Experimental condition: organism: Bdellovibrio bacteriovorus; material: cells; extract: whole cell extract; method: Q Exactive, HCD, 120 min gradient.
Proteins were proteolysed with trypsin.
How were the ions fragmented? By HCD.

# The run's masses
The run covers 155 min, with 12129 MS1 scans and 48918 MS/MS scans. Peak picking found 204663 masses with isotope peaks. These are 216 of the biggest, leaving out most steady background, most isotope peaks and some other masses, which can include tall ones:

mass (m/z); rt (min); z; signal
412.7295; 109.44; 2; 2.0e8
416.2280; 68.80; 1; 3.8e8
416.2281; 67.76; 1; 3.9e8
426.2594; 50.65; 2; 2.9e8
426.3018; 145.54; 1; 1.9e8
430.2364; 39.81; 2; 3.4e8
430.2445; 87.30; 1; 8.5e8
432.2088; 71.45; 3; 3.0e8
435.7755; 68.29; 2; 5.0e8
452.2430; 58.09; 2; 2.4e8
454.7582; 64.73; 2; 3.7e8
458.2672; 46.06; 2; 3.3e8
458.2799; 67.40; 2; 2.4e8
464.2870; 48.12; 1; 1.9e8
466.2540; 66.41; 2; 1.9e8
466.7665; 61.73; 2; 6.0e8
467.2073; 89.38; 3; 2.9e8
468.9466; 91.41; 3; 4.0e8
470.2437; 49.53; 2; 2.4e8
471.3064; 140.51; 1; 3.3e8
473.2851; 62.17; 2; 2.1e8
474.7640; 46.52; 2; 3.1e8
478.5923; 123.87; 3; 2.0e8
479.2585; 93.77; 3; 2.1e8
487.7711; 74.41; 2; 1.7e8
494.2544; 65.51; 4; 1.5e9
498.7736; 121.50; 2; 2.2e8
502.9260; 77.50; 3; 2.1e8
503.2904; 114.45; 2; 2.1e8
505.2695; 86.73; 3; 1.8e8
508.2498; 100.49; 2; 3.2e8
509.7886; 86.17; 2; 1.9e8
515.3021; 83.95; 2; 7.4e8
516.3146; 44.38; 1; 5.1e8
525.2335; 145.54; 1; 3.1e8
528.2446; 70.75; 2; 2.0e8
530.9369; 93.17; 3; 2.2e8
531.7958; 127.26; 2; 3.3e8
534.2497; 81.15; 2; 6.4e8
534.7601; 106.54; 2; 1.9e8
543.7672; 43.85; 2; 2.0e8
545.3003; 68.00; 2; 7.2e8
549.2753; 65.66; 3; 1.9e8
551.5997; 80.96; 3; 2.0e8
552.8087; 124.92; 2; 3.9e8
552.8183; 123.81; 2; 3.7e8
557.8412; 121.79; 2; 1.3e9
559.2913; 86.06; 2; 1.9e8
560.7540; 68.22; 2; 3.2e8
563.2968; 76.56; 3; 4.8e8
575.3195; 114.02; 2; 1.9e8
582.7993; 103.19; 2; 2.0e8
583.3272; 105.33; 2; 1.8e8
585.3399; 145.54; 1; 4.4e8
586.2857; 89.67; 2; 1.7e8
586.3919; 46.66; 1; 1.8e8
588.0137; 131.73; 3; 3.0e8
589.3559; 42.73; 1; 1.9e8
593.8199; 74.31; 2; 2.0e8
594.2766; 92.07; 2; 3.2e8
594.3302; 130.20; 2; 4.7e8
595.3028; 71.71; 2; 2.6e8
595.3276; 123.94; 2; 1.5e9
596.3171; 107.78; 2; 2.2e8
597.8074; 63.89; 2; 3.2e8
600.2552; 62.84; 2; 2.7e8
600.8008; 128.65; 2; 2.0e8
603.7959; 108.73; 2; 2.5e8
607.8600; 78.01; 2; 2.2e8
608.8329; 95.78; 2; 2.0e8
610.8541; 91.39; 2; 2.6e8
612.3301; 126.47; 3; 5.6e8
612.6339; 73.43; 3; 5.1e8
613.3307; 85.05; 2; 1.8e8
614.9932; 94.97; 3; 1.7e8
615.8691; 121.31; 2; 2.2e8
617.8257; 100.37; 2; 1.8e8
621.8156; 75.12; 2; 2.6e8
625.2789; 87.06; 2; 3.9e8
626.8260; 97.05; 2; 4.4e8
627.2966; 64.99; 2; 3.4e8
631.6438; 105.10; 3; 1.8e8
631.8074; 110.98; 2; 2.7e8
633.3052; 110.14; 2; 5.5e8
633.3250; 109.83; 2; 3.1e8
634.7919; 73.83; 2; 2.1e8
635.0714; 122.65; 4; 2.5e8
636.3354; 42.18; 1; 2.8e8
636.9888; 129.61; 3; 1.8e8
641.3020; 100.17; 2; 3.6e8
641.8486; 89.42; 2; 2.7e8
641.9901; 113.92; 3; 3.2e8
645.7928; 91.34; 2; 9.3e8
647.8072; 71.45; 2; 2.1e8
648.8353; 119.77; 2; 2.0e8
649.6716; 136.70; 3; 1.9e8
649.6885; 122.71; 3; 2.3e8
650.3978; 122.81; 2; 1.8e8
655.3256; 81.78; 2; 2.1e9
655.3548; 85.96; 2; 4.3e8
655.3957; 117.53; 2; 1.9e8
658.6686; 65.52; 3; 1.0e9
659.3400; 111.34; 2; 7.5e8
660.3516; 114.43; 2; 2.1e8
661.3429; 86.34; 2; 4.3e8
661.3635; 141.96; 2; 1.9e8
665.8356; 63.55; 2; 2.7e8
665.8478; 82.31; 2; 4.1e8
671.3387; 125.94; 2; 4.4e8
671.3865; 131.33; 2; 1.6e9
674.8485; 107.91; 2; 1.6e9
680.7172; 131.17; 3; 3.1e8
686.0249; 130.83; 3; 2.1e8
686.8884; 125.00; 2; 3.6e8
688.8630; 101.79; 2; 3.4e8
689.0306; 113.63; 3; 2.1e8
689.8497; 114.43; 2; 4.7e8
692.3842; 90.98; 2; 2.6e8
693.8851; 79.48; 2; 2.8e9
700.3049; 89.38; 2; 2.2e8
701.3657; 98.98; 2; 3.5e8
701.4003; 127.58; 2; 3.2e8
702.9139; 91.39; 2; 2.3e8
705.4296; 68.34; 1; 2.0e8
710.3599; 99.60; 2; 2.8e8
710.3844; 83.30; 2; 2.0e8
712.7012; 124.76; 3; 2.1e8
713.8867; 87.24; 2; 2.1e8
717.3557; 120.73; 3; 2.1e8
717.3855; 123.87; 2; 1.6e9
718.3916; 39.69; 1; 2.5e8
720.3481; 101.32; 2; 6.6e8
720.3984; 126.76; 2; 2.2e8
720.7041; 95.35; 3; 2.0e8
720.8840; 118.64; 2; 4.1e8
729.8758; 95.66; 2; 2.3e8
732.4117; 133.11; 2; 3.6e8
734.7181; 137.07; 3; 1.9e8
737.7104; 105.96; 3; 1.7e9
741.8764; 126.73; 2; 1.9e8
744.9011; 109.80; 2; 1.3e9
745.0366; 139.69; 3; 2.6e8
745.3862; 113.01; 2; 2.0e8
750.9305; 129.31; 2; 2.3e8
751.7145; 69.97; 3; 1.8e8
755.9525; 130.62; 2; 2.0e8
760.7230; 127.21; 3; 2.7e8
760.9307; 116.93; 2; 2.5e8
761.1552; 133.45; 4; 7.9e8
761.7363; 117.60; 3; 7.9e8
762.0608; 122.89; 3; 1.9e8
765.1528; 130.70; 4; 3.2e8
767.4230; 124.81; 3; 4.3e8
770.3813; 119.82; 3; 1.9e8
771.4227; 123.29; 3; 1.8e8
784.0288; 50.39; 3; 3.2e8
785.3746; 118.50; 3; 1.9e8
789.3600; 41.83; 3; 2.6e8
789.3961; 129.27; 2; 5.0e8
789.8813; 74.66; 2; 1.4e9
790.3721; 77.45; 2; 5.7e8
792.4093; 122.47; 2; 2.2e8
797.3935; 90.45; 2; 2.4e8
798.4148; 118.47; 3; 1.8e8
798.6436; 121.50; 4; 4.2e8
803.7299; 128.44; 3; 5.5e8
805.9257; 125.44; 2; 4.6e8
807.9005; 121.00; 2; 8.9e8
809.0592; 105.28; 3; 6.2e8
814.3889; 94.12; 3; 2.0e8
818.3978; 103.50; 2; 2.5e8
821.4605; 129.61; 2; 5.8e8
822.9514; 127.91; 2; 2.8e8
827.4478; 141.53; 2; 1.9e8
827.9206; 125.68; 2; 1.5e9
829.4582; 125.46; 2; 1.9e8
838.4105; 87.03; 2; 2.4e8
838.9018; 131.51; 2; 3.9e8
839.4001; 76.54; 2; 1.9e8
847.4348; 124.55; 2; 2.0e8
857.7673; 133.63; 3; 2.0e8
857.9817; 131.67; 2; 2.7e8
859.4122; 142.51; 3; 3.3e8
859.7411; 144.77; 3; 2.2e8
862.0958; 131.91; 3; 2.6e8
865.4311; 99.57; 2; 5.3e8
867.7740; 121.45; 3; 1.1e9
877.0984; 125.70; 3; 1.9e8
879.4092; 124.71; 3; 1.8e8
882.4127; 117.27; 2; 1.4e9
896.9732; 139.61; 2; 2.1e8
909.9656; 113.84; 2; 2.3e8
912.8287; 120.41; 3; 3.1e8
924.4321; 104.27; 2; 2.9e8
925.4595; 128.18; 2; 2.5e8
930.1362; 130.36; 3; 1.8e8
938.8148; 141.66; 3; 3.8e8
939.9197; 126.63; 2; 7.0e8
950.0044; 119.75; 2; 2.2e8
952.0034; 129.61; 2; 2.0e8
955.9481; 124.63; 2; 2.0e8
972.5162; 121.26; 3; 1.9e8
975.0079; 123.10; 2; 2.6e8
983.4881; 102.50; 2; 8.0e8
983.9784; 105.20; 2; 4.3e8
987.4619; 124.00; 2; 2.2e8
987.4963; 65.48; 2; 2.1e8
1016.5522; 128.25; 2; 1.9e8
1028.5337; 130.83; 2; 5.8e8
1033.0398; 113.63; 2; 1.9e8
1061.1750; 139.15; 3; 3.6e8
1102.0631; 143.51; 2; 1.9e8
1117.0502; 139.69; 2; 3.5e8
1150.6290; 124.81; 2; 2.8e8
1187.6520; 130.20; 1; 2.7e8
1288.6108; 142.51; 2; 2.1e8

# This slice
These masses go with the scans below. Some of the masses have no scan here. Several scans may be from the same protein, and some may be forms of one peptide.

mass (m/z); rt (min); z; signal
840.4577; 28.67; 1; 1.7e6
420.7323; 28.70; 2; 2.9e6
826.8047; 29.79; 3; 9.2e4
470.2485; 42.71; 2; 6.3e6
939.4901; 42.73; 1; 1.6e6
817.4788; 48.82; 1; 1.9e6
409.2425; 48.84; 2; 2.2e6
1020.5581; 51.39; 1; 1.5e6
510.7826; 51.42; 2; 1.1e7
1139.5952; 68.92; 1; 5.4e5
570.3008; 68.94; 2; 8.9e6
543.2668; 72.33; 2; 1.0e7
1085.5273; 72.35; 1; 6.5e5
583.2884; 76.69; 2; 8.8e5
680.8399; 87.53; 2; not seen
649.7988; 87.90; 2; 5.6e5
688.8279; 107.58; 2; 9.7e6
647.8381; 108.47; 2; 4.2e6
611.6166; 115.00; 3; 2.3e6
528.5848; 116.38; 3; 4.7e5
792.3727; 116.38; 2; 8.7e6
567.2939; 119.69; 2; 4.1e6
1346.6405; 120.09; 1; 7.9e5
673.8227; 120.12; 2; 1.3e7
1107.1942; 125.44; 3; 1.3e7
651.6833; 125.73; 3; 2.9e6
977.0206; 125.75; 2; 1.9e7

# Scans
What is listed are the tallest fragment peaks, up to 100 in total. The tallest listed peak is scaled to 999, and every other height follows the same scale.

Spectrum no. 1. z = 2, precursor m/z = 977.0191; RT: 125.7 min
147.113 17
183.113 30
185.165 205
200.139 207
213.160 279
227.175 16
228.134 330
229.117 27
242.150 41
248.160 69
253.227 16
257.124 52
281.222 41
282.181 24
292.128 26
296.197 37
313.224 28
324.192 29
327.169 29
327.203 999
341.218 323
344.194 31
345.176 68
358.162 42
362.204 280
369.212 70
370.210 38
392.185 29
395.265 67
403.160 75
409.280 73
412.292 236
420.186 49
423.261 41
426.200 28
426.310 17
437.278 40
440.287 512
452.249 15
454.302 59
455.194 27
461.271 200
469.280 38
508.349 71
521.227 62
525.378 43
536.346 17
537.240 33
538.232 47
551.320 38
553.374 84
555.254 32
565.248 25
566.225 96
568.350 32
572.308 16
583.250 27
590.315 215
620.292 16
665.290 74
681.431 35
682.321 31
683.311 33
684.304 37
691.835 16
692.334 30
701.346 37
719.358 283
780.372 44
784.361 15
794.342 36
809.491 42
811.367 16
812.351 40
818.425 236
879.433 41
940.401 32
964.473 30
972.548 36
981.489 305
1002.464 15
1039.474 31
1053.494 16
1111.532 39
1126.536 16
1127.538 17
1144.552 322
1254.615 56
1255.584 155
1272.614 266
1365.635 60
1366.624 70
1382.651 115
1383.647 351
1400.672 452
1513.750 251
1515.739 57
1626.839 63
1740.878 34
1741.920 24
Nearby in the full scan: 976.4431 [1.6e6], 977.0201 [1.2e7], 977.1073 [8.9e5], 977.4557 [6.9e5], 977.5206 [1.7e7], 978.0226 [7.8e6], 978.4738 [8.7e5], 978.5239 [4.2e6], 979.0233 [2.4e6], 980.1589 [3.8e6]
Matches: {"VLNLIQQYYVEEVNTK": "very high, 99%"}
Source protein: Carboxyl-terminal protease (ctpA, Q6MRC0)
Fragment assignments: 147.113 [y1], 185.165 [a2], 200.139 [internal LN-CO], 213.160 [b2], 227.175 [internal LI], 228.134 [internal LN], 229.117 [internal VE], 242.150 [internal IQ], 248.160 [y2], 257.124 [internal QQ], 292.128 [internal QY], 327.203 [b3], 341.218 [internal LNL], 344.194 [y3-H2O], 345.176 [y3-NH3], 358.162 [internal VEE], 362.204 [y3], 370.210 [internal IQQ], 392.185 [internal YVE], 412.292 [a4], 420.186 [internal QQY], 423.261 [b4-NH3], 426.200 [internal YYV], 440.287 [b4], 454.302 [internal LNLI], 455.194 [internal QYY], 461.271 [y4], 469.280 [internal NLIQ], 521.227 [internal YVEE], 525.378 [a5], 536.346 [b5-NH3], 553.374 [b5], 572.308 [y5-H2O], 583.250 [internal QQYY], 590.315 [y5], 681.431 [b6], 691.835 [y11-H2O(2+)], 701.346 [y6-H2O], 719.358 [y6], 809.491 [b7], 818.425 [y7], 972.548 [b8], 981.489 [y8], 1126.536 [y9-H2O], 1127.538 [y9-H2O+i], 1144.552 [y9], 1255.584 [y10-NH3], 1272.614 [y10], 1382.651 [y11-H2O], 1383.647 [y11-NH3], 1400.672 [y11], 1513.750 [y12], 1626.839 [y13], 1740.878 [y14]

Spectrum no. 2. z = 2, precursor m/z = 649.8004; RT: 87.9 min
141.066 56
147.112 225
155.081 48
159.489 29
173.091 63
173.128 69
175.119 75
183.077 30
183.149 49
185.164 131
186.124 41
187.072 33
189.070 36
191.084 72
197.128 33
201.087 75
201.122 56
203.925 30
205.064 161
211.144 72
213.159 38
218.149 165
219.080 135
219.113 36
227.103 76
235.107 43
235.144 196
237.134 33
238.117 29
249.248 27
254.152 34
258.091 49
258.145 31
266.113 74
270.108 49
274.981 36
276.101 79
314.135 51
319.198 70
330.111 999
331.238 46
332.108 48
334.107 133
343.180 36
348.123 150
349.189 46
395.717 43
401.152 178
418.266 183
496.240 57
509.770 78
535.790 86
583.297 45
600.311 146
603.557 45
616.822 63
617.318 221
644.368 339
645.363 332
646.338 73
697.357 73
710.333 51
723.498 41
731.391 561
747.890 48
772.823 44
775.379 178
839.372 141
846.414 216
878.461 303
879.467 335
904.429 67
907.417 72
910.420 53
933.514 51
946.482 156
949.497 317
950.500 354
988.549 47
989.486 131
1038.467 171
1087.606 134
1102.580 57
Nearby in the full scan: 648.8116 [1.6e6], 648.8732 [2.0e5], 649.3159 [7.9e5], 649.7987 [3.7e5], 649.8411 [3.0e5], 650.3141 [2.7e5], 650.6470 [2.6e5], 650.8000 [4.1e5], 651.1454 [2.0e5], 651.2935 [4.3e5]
Matches: {"GMSLAEASVM[+15.9949]MR": "low, 45%", "GMSLAEASVMM[+15.9949]R": "low, 45%"}
Same sequence; the site is what is uncertain.
Source protein: Carboxyl-terminal protease (ctpA, Q6MRC0)
Fragment assignments under the best match: 175.119 [y1], 189.070 [b2], 258.091 [b3-H2O], 276.101 [b3], 646.338 [y6-CH4SO], 710.333 [y6], 775.379 [y7-CH4SO], 839.372 [y7], 846.414 [b9], 910.420 [y8]
Likely also present: EAM[+15.9949]AFSPESLAK [z=2] - 147.112 [y1], 201.087 [b2], 218.149 [y2], 348.123 [b3], 418.266 [y4], 731.391 [y7], 878.461 [y8], 949.497 [y9]

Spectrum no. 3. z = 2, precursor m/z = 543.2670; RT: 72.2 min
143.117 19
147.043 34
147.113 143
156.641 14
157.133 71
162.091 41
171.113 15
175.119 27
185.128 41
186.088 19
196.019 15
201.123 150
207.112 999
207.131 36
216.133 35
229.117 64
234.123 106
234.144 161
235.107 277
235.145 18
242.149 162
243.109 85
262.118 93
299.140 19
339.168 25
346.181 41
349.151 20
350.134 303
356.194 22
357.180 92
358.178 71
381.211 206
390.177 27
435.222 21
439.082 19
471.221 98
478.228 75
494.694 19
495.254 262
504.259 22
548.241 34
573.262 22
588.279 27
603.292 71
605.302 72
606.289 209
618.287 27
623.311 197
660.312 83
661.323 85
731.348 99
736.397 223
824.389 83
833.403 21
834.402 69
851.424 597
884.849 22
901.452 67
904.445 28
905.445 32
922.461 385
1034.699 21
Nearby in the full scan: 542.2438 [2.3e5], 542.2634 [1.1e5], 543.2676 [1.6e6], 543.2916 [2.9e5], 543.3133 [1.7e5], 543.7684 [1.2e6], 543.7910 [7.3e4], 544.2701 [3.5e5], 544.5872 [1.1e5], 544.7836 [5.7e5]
Matches: {"YADLQNFSK": "very high, 99%"}
Source protein: Carboxyl-terminal protease (ctpA, Q6MRC0)
Fragment assignments: 147.113 [y1], 201.123 [internal DL-CO], 207.112 [a2], 216.133 [y2-H2O], 229.117 [internal DL], 234.123 [internal NF-CO], 234.144 [y2], 235.107 [b2], 242.149 [internal LQ], 243.109 [internal QN], 262.118 [internal NF], 349.151 [internal NFS], 350.134 [b3], 356.194 [internal LQN], 381.211 [y3], 390.177 [internal QNF], 471.221 [internal DLQN], 478.228 [y4-NH3], 495.254 [y4], 573.262 [b5-H2O], 605.302 [y5-H2O], 606.289 [y5-NH3], 623.311 [y5], 736.397 [y6], 834.402 [y7-NH3], 851.424 [y7], 904.445 [y8-H2O], 905.445 [y8-H2O+i], 922.461 [y8]

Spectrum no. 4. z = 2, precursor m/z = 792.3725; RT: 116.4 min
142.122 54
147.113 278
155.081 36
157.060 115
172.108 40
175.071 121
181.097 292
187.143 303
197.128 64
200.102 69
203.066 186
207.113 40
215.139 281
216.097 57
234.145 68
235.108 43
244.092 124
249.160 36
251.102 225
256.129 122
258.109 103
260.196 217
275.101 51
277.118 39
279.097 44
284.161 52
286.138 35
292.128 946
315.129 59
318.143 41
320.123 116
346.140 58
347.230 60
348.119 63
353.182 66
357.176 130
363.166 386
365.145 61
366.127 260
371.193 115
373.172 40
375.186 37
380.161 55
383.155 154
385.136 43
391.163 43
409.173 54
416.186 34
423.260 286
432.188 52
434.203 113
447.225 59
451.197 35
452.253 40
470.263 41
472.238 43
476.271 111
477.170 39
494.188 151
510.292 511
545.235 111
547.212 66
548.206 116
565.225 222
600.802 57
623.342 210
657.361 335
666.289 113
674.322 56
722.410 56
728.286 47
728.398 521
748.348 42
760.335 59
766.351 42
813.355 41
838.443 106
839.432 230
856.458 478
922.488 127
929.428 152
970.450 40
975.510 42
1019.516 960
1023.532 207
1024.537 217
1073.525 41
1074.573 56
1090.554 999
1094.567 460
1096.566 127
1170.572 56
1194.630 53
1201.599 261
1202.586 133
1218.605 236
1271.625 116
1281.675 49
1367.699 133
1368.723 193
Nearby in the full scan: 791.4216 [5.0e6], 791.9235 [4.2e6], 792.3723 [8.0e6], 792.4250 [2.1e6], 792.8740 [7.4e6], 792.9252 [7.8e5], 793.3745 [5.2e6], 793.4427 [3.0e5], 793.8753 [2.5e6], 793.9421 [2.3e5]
Matches: {"SDYQAYQAFSYLK": "very high, 99%"}
Source protein: Carboxyl-terminal protease (ctpA, Q6MRC0)
Fragment assignments: 147.113 [y1], 172.108 [internal QA-CO], 175.071 [a2], 200.102 [internal QA], 203.066 [b2], 207.113 [internal AY-CO], 235.108 [internal AY], 251.102 [internal SY], 260.196 [y2], 279.097 [internal DY], 292.128 [internal YQ], 348.119 [b3-H2O], 363.166 [internal YQA], 366.127 [b3], 423.260 [y3], 434.203 [internal AYQA], 494.188 [b4], 510.292 [y4], 547.212 [b5-H2O], 565.225 [b5], 600.802 [y10-H2O(2+)], 657.361 [y5], 728.286 [b6], 728.398 [y6], 838.443 [y7-H2O], 839.432 [y7-NH3], 856.458 [y7], 1019.516 [y8], 1073.525 [y9-NH3], 1090.554 [y9], 1201.599 [y10-NH3], 1218.605 [y10]
Likely also present: ITSSVATEAVFELSK [z=2] - 215.139 [b2], 234.145 [y2], 347.230 [y3], 476.271 [y4], 623.342 [y5], 722.410 [y6], 922.488 [y8], 1023.532 [y9], 1094.567 [y10], 1367.699 [y13]

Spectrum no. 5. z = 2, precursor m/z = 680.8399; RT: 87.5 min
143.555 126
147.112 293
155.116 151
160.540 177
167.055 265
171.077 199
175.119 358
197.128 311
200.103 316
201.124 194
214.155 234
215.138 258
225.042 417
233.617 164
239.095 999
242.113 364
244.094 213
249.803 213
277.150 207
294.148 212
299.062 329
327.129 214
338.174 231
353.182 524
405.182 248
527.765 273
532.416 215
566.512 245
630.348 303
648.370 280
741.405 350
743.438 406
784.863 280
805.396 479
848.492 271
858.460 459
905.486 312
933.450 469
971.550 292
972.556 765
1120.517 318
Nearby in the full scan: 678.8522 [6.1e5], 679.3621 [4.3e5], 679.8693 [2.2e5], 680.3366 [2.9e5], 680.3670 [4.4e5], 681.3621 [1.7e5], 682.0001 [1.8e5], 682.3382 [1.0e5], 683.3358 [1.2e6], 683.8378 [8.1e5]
Matches: unassigned

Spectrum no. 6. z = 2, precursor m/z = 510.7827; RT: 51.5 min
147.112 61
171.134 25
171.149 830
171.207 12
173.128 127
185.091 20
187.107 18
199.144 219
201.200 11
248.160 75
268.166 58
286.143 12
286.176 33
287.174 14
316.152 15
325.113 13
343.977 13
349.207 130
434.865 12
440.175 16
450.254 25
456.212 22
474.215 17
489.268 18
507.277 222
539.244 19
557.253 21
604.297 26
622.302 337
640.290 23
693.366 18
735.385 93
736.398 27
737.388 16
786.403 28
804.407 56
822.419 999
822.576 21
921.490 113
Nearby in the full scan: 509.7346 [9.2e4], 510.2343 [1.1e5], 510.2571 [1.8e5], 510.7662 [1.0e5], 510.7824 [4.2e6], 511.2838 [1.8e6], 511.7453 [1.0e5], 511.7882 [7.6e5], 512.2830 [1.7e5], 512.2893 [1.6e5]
Matches: {"VVSIDGTTTK": "very high, 99%"}
Source protein: Carboxyl-terminal protease (ctpA, Q6MRC0)
Fragment assignments: 147.112 [y1], 171.149 [a2], 187.107 [internal VS], 199.144 [b2], 248.160 [y2], 268.166 [b3-H2O], 286.176 [b3], 316.152 [internal SID], 349.207 [y3], 450.254 [y4], 489.268 [y5-H2O], 507.277 [y5], 604.297 [y6-H2O], 622.302 [y6], 735.385 [y7], 804.407 [y8-H2O], 822.419 [y8], 921.490 [y9]

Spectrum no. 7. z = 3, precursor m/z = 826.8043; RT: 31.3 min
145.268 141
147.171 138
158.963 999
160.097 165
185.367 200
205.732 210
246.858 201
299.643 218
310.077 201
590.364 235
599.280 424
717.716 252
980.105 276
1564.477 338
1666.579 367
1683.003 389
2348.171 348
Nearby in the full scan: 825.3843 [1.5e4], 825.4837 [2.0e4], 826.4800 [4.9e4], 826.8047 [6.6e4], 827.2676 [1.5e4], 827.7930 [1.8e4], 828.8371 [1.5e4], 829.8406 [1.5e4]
Matches: unassigned

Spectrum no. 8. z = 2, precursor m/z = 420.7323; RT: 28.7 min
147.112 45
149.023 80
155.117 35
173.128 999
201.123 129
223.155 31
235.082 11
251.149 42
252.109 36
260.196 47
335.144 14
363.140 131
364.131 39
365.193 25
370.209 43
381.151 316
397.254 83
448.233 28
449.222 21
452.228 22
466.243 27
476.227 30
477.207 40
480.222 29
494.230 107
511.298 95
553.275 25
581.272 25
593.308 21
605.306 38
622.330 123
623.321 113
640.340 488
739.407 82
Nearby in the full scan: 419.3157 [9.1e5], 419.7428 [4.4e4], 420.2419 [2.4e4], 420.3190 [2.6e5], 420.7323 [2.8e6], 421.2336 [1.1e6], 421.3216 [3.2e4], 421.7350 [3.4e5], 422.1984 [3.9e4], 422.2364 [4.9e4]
Matches: {"TVENHIK": "very high, 99%"}
Source protein: Carboxyl-terminal protease (ctpA, Q6MRC0)
Fragment assignments: 147.112 [y1], 173.128 [a2], 201.123 [b2], 223.155 [internal HI-CO], 251.149 [internal HI], 252.109 [internal NH], 260.196 [y2], 363.140 [internal ENH-H2O], 365.193 [internal NHI], 370.209 [y6(2+)], 381.151 [internal ENH], 397.254 [y3], 480.222 [internal VENH], 511.298 [y4], 553.275 [a5], 581.272 [b5], 622.330 [y5-H2O], 640.340 [y5], 739.407 [y6]

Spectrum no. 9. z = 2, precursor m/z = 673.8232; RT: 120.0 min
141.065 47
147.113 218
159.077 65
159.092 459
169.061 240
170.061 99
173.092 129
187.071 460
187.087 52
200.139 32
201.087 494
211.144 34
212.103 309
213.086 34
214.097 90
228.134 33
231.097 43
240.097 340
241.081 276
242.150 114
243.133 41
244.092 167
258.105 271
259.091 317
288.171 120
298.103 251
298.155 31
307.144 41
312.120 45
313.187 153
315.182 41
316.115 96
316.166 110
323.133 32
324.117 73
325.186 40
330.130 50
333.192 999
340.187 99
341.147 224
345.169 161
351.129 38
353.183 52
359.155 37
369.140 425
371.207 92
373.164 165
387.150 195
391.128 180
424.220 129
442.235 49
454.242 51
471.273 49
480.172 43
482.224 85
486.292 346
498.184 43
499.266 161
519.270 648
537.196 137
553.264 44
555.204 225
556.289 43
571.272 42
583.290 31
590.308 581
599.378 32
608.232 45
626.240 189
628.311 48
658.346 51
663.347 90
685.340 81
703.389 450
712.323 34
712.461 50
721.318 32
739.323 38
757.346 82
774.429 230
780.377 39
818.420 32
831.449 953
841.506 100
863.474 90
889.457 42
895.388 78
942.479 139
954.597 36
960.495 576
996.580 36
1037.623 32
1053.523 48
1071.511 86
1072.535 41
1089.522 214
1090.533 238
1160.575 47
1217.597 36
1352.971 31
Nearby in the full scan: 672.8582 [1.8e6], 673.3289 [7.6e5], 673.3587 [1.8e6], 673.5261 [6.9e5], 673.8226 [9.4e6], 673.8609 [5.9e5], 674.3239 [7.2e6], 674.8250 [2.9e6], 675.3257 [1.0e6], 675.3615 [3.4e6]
Matches: {"EGAEEGALAWWK": "very high, 99%"}
Source protein: Carboxyl-terminal protease (ctpA, Q6MRC0)
Fragment assignments: 147.113 [y1], 159.077 [a2], 159.092 [Imm-W], 169.061 [b2-H2O], 173.092 [internal AE-CO], 187.071 [b2], 201.087 [internal AE], 231.097 [internal EE-CO], 240.097 [b3-H2O], 241.081 [internal EE-H2O], 242.150 [internal GAL], 258.105 [b3], 259.091 [internal EE], 298.103 [internal EEG-H2O], 312.120 [internal AEE-H2O], 313.187 [internal GALA], 315.182 [y2-H2O], 316.115 [internal EEG], 316.166 [y2-NH3], 330.130 [internal AEE], 333.192 [y2], 345.169 [internal WW-CO], 359.155 [a4], 369.140 [b4-H2O], 371.207 [internal LAW], 373.164 [internal WW], 387.150 [b4], 498.184 [b5-H2O], 519.270 [y3], 555.204 [b6-H2O], 590.308 [y4], 626.240 [b7-H2O], 703.389 [y5], 739.323 [b8-H2O], 774.429 [y6], 831.449 [y7], 942.479 [y8-H2O], 960.495 [y8], 1071.511 [y9-H2O], 1089.522 [y9], 1090.533 [y9+i], 1160.575 [y10], 1217.597 [y11]

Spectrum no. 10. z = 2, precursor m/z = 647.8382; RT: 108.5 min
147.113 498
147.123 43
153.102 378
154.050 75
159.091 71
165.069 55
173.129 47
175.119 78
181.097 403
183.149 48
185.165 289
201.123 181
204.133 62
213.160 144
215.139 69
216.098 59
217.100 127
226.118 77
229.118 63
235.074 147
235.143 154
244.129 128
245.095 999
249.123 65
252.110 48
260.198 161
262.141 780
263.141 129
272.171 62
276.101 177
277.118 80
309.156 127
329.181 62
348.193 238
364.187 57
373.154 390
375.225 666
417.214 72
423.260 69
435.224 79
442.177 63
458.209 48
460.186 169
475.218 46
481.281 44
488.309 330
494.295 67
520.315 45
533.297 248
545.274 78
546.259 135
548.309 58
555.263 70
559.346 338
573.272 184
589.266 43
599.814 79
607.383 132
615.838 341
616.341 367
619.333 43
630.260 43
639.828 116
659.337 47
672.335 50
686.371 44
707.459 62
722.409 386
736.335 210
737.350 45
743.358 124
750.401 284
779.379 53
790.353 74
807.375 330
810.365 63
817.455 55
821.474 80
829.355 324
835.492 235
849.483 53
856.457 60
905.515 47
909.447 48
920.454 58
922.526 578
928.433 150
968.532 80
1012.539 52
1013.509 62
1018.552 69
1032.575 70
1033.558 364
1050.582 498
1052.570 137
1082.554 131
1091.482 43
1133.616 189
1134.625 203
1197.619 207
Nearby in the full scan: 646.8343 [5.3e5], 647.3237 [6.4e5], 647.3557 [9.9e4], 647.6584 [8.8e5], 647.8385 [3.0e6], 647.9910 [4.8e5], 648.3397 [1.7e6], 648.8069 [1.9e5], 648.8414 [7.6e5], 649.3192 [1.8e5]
Matches: no reliable match

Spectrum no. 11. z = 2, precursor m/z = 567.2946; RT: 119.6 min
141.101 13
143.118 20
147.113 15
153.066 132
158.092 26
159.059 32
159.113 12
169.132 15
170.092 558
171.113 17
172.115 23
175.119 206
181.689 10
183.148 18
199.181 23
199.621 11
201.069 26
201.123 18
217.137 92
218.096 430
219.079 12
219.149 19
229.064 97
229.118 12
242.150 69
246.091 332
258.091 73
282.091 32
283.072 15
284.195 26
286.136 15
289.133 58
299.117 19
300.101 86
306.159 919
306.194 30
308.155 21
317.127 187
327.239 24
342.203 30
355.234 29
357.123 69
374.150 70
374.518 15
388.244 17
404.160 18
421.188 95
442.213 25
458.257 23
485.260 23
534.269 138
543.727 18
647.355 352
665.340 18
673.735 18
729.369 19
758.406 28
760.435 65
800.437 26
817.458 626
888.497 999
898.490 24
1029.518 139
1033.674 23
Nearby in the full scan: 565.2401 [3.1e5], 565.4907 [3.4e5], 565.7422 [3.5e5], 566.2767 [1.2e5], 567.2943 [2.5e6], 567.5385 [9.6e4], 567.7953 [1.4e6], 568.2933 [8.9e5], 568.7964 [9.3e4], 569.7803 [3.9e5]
Matches: {"NMAGLLIDMR": "very high, 99%"}
Source protein: Carboxyl-terminal protease (ctpA, Q6MRC0)
Fragment assignments: 143.118 [internal GL-CO], 158.092 [y1-NH3], 171.113 [internal GL], 175.119 [y1], 201.123 [internal ID-CO], 218.096 [a2], 229.064 [b2-NH3], 229.118 [internal ID], 242.150 [internal AGL], 246.091 [b2], 284.195 [internal GLL], 289.133 [a3], 299.117 [b3-H2O], 300.101 [b3-NH3], 306.159 [y2], 317.127 [b3], 342.203 [internal LID], 355.234 [internal AGLL], 357.123 [b4-NH3], 374.150 [b4], 404.160 [y3-NH3], 421.188 [y3], 534.269 [y4], 647.355 [y5], 760.435 [y6], 800.437 [y7-NH3], 817.458 [y7], 888.497 [y8]

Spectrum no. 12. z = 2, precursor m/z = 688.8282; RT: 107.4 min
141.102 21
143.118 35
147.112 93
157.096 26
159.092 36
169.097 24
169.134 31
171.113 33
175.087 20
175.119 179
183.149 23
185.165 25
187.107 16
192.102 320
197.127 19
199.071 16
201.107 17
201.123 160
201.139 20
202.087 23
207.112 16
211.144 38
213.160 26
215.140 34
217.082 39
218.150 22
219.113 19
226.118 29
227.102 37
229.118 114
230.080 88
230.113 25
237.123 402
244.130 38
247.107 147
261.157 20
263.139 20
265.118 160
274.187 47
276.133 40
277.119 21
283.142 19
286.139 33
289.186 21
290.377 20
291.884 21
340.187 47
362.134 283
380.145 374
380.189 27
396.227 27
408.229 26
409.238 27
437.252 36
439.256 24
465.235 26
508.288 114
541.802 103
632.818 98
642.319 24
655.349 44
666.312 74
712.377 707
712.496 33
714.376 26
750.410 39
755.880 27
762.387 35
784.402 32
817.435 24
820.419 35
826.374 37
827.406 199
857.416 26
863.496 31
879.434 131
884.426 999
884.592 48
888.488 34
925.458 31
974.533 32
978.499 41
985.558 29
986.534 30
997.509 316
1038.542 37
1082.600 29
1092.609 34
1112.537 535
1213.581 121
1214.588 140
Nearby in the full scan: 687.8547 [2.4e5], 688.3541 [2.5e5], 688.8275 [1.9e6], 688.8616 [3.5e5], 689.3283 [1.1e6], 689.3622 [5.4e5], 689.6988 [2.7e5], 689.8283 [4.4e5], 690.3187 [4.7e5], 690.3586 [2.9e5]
Matches: {"YTDLGDGFAYVR": "very high, 99%"}
Source protein: Carboxyl-terminal protease (ctpA, Q6MRC0)
Fragment assignments: 175.119 [y1], 199.071 [internal TD-H2O], 201.123 [internal DL-CO], 217.082 [internal TD], 219.113 [internal FA], 229.118 [internal DL], 237.123 [a2], 247.107 [b2-H2O], 263.139 [internal YV], 265.118 [b2], 274.187 [y2], 276.133 [internal GFA], 286.139 [internal DLG], 362.134 [b3-H2O], 380.145 [b3], 437.252 [y3], 508.288 [y4], 655.349 [y5], 712.377 [y6], 827.406 [y7], 884.426 [y8], 997.509 [y9], 1112.537 [y10], 1213.581 [y11], 1214.588 [y11+i]
Likely also present: VAITQLNAYIAAK [z=2] - 147.112 [y1], 171.113 [b2], 218.150 [y2], 289.186 [y3], 750.410 [y7], 863.496 [y8], 974.533 [b9], 1092.609 [y10]

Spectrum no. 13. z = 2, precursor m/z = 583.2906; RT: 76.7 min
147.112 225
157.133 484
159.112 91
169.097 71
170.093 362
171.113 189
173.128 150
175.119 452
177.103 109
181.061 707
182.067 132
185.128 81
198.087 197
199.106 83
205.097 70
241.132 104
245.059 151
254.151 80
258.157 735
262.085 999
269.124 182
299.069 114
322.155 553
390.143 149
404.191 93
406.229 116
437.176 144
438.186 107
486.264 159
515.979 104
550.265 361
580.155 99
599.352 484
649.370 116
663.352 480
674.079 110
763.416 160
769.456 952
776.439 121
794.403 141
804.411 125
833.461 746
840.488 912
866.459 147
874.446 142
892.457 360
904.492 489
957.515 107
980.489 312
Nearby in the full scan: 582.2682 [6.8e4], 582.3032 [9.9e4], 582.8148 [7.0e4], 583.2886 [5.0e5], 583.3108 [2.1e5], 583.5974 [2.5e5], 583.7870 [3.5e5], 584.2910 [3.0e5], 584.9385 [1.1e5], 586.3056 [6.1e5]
Matches: {"NM[+15.9949]AGLLIDM[+15.9949]R": "very high, 99%"}
Source protein: Carboxyl-terminal protease (ctpA, Q6MRC0)
Fragment assignments: 175.119 [y1], 198.087 [b2-CH4SO], 245.059 [b2-NH3], 258.157 [y2-CH4SO], 262.085 [b2], 269.124 [b3-CH4SO], 322.155 [y2], 390.143 [b4], 437.176 [y3], 486.264 [y4-CH4SO], 550.265 [y4], 599.352 [y5-CH4SO], 663.352 [y5], 769.456 [y7-CH4SO], 776.439 [y6], 833.461 [y7], 840.488 [y8-CH4SO], 904.492 [y8]

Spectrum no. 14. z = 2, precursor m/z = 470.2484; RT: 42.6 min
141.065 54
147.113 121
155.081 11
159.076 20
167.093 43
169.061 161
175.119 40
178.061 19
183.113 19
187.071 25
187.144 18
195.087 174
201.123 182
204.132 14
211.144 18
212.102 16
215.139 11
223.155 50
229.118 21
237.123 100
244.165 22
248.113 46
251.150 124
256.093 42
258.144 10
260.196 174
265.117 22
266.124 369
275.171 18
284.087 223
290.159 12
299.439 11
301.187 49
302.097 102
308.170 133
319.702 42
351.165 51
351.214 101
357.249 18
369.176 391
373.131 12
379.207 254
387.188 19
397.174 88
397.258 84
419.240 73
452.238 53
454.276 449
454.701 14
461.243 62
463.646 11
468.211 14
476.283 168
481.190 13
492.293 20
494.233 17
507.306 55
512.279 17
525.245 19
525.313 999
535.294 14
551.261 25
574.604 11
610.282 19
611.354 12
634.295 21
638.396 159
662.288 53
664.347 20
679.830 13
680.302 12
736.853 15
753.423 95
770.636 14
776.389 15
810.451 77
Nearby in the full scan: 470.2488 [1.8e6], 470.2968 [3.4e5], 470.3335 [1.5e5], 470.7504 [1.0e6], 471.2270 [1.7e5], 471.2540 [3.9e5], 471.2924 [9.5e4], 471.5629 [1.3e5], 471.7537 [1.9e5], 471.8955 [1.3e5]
Matches: {"EGDIAGHLK": "very high, 99%"}
Source protein: Carboxyl-terminal protease (ctpA, Q6MRC0)
Fragment assignments: 147.113 [y1], 159.076 [a2], 167.093 [internal GH-CO], 169.061 [b2-H2O], 187.071 [b2], 195.087 [internal GH], 201.123 [internal DI-CO], 223.155 [internal HL-CO], 229.118 [internal DI], 251.150 [internal HL], 260.196 [y2], 266.124 [internal AGH], 284.087 [b3-H2O], 302.097 [b3], 308.170 [internal GHL], 319.702 [y6(2+)], 379.207 [internal IAGH], 397.174 [b4-H2O], 397.258 [y3], 454.276 [y4], 461.243 [precursor-H2O(2+)], 468.211 [b5-H2O], 525.313 [y5], 638.396 [y6], 662.288 [b7-H2O], 680.302 [b7], 753.423 [y7], 810.451 [y8]

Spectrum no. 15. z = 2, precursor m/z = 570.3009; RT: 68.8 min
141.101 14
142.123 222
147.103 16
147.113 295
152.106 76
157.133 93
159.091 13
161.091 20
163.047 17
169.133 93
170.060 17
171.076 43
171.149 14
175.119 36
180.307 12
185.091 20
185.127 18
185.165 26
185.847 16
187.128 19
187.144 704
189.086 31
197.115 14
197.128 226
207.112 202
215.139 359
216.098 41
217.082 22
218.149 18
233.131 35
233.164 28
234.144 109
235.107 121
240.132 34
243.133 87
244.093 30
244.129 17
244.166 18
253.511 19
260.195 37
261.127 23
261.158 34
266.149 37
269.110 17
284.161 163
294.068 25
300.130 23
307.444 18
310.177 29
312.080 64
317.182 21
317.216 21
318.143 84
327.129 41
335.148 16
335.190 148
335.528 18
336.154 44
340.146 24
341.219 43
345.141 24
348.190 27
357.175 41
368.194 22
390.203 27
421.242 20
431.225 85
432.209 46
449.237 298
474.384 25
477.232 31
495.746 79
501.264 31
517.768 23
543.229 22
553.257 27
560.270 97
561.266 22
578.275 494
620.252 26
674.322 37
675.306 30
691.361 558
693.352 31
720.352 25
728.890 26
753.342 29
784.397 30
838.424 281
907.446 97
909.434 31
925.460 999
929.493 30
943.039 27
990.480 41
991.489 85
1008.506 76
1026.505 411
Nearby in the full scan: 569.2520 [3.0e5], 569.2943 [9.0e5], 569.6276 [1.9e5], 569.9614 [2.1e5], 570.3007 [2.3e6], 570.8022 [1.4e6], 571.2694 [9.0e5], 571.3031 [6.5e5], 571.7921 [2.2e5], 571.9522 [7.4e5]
Matches: {"ITSFIENTSK": "very high, 99%"}
Source protein: Carboxyl-terminal protease (ctpA, Q6MRC0)
Fragment assignments: 147.113 [y1], 161.091 [internal TS-CO], 171.076 [internal TS-H2O], 187.144 [a2], 189.086 [internal TS], 197.128 [b2-H2O], 207.112 [internal SF-CO], 215.139 [b2], 216.098 [internal NT], 233.164 [internal FI-CO], 234.144 [y2], 235.107 [internal SF], 243.133 [internal IE], 244.093 [internal EN], 261.158 [internal FI], 284.161 [b3-H2O], 317.182 [y3-H2O], 318.143 [internal TSF-H2O], 327.129 [internal ENT-H2O], 335.190 [y3], 336.154 [internal TSF], 345.141 [internal ENT], 348.190 [internal SFI], 357.175 [internal IEN], 390.203 [internal FIE], 421.242 [a4], 431.225 [b4-H2O], 432.209 [y4-NH3], 449.237 [b4], 477.232 [internal SFIE], 560.270 [y5-H2O], 578.275 [y5], 691.361 [b6], 838.424 [y7], 907.446 [y8-H2O], 925.460 [y8], 1026.505 [y9]

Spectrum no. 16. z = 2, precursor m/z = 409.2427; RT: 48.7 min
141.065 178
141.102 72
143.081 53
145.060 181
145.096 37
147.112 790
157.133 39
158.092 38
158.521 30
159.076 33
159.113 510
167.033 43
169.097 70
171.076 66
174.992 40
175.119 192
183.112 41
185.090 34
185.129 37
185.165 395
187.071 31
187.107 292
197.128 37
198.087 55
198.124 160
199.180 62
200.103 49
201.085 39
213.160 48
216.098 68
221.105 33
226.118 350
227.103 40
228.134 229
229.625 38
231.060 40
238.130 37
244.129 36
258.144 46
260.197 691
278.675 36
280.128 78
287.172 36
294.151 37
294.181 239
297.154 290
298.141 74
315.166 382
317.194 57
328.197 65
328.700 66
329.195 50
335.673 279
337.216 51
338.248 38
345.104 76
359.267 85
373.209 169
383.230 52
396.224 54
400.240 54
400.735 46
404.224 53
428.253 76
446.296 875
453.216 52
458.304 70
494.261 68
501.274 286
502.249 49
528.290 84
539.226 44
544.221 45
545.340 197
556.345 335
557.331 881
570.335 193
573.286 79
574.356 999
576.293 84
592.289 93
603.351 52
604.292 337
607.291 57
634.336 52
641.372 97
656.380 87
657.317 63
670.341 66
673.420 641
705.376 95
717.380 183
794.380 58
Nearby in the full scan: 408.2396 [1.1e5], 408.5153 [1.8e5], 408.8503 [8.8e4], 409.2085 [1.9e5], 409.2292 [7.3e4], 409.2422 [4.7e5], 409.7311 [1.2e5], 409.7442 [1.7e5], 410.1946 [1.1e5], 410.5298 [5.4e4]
Matches: {"GSVQSVIK": "very high, 99%"}
Source protein: Carboxyl-terminal protease (ctpA, Q6MRC0)
Fragment assignments: 145.060 [b2], 147.112 [y1], 159.113 [internal SV-CO], 169.097 [internal SV-H2O], 185.165 [internal VI-CO], 187.107 [internal SV], 198.087 [internal QS-H2O], 213.160 [internal VI], 216.098 [internal QS], 226.118 [b3-H2O], 228.134 [internal VQ], 244.129 [b3], 260.197 [y2], 278.675 [y5-H2O(2+)], 297.154 [internal SVQ-H2O], 315.166 [internal SVQ], 328.700 [y6-NH3(2+)], 337.216 [y6(2+)], 359.267 [y3], 400.240 [precursor-H2O(2+)], 400.735 [precursor-NH3(2+)], 446.296 [y4], 556.345 [y5-H2O], 557.331 [y5-NH3], 574.356 [y5], 673.420 [y6]

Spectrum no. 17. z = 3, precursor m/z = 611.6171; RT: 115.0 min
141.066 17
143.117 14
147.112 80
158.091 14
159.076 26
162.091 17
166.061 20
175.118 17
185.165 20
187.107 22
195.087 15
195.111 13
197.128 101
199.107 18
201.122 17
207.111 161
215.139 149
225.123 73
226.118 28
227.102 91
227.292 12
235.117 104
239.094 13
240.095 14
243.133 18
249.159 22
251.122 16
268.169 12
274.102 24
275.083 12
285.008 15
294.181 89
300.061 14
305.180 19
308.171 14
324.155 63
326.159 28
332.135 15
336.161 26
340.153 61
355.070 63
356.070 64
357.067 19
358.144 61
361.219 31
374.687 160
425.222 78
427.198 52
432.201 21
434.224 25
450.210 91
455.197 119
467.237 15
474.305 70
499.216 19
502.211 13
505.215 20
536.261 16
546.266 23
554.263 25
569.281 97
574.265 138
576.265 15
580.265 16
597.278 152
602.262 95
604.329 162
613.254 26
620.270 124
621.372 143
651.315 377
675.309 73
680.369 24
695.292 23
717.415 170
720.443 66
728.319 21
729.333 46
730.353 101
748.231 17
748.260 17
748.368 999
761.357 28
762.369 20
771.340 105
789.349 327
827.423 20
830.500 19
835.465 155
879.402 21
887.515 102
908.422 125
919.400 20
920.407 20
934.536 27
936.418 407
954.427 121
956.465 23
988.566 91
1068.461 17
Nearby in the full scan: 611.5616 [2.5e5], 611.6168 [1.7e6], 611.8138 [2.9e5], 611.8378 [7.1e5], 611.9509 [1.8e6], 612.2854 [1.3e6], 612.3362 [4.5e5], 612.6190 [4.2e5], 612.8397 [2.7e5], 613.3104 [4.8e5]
Matches: {"ELDPHTNFMPPEMFK": "very high, 99%"}
Source protein: Carboxyl-terminal protease (ctpA, Q6MRC0)
Fragment assignments: 147.112 [y1], 195.111 [internal PP], 199.107 [internal PE-CO], 215.139 [a2], 225.123 [b2-H2O], 227.102 [internal PE], 235.117 [internal PH], 243.133 [b2], 294.181 [y2], 324.155 [internal PPE], 326.159 [y5(2+)], 340.153 [b3-H2O], 358.144 [internal PEM], 374.687 [y6(2+)], 425.222 [y3], 450.210 [internal PHTN], 455.197 [internal MPPE], 554.263 [y4], 574.265 [b5-H2O], 597.278 [internal PHTNF], 602.262 [internal PPEMF], 651.315 [y5], 675.309 [b6-H2O], 728.319 [internal PHTNFM], 729.333 [y12-H2O(2+)], 730.353 [y6-H2O], 748.368 [y6], 789.349 [b7-H2O], 879.402 [y7], 936.418 [b8-H2O], 954.427 [b8]
Likely also present: SFTGILGLEGTK [z=2] - 305.180 [y3], 434.224 [y4], 604.329 [y6], 717.415 [y7], 830.500 [y8], 887.515 [y9], 988.566 [y10]

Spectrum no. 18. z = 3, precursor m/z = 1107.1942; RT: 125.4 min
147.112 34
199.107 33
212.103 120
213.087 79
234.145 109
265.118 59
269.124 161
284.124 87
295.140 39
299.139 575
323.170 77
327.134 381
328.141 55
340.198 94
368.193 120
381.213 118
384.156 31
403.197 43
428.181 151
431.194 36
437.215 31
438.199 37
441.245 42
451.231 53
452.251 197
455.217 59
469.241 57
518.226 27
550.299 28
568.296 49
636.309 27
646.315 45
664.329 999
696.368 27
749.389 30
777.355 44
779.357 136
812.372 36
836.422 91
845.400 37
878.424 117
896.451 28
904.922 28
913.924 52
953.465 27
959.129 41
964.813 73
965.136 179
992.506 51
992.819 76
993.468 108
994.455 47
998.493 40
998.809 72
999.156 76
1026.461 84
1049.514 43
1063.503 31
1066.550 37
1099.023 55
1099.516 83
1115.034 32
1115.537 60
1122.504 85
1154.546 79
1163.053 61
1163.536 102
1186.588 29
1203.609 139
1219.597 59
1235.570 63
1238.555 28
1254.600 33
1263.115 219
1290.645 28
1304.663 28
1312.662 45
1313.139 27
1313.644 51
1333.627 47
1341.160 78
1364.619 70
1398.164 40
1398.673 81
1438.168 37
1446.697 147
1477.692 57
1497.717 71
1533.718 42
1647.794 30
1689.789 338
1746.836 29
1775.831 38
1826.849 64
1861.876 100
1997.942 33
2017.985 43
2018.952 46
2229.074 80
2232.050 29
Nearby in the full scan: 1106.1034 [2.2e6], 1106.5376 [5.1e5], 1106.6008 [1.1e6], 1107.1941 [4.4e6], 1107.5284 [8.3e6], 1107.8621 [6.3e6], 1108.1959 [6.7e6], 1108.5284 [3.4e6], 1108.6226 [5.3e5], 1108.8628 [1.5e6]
Matches: {"YYTPNGVSIQAEGIHPDIEIEDVDPDAFSK": "very high, 99%"}
Source protein: Carboxyl-terminal protease (ctpA, Q6MRC0)
Fragment assignments: 147.112 [y1], 199.107 [internal TP], 212.103 [internal PN], 213.087 [internal PD], 234.145 [y2], 265.118 [internal YT], 269.124 [internal PNG], 284.124 [internal PDA], 299.139 [a2], 327.134 [b2], 368.193 [internal PNGV], 381.213 [y3], 428.181 [b3], 431.194 [internal PDAF], 437.215 [internal EGIH], 452.251 [y4], 455.217 [internal PDIE], 518.226 [internal PDAFS], 568.296 [internal PDIEI], 646.315 [y6-H2O], 664.329 [y6], 777.355 [b7-H2O], 779.357 [y7], 845.400 [y15(2+)], 878.424 [y8], 904.922 [y16-H2O(2+)], 913.924 [y16(2+)], 993.468 [y9], 1063.503 [y19(2+)], 1099.023 [y20(2+)], 1099.516 [y20(2+)+i], 1122.504 [y10], 1154.546 [y21-NH3(2+)], 1163.053 [y21(2+)], 1219.597 [y22(2+)], 1235.570 [y11], 1254.600 [y23-NH3(2+)], 1263.115 [y23(2+)], 1312.662 [y24(2+)], 1341.160 [y25(2+)], 1364.619 [y12], 1398.164 [y26(2+)], 1398.673 [y26(2+)+i], 1438.168 [y27-NH3(2+)], 1446.697 [y27(2+)], 1477.692 [y13], 1689.789 [y15], 1826.849 [y16]

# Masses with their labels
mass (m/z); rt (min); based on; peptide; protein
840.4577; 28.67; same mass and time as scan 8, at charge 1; TVENHIK; ctpA
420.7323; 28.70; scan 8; TVENHIK; ctpA
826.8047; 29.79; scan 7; no label; -
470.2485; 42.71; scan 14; EGDIAGHLK; ctpA
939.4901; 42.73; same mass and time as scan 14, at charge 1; EGDIAGHLK; ctpA
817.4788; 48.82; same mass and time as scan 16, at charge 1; GSVQSVIK; ctpA
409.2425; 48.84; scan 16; GSVQSVIK; ctpA
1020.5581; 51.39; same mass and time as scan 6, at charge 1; VVSIDGTTTK; ctpA
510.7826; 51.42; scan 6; VVSIDGTTTK; ctpA
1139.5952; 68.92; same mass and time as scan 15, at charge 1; ITSFIENTSK; ctpA
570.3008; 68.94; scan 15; ITSFIENTSK; ctpA
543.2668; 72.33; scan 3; YADLQNFSK; ctpA
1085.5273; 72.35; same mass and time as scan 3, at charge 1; YADLQNFSK; ctpA
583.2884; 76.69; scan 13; NM[+15.9949]AGLLIDM[+15.9949]R; ctpA
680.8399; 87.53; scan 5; no label; -
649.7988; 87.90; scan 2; GMSLAEASVM[+15.9949]MR (site uncertain); ctpA
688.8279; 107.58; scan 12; YTDLGDGFAYVR; ctpA
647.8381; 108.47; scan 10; no label; -
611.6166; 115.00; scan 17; ELDPHTNFMPPEMFK; ctpA
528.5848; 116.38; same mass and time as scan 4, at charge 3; SDYQAYQAFSYLK; ctpA
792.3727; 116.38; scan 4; SDYQAYQAFSYLK; ctpA
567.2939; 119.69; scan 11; NMAGLLIDMR; ctpA
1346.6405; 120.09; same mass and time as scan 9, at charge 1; EGAEEGALAWWK; ctpA
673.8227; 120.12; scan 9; EGAEEGALAWWK; ctpA
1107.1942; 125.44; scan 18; YYTPNGVSIQAEGIHPDIEIEDVDPDAFSK; ctpA
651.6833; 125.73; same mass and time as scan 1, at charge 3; VLNLIQQYYVEEVNTK; ctpA
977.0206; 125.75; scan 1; VLNLIQQYYVEEVNTK; ctpA

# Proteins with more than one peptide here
- Scans 1, 2, 3, 4, 6, 8, 9, 11, 12, 13, 14, 15, 16, 17 and 18: 14 peptides of Carboxyl-terminal protease (ctpA, Q6MRC0). These scans cover residues 39-63, 76-90, 136-157, 193-214, 219-225, 229-238, 324-331, 345-374, 384-392, 406-417 and 436-448 of its 458 residues.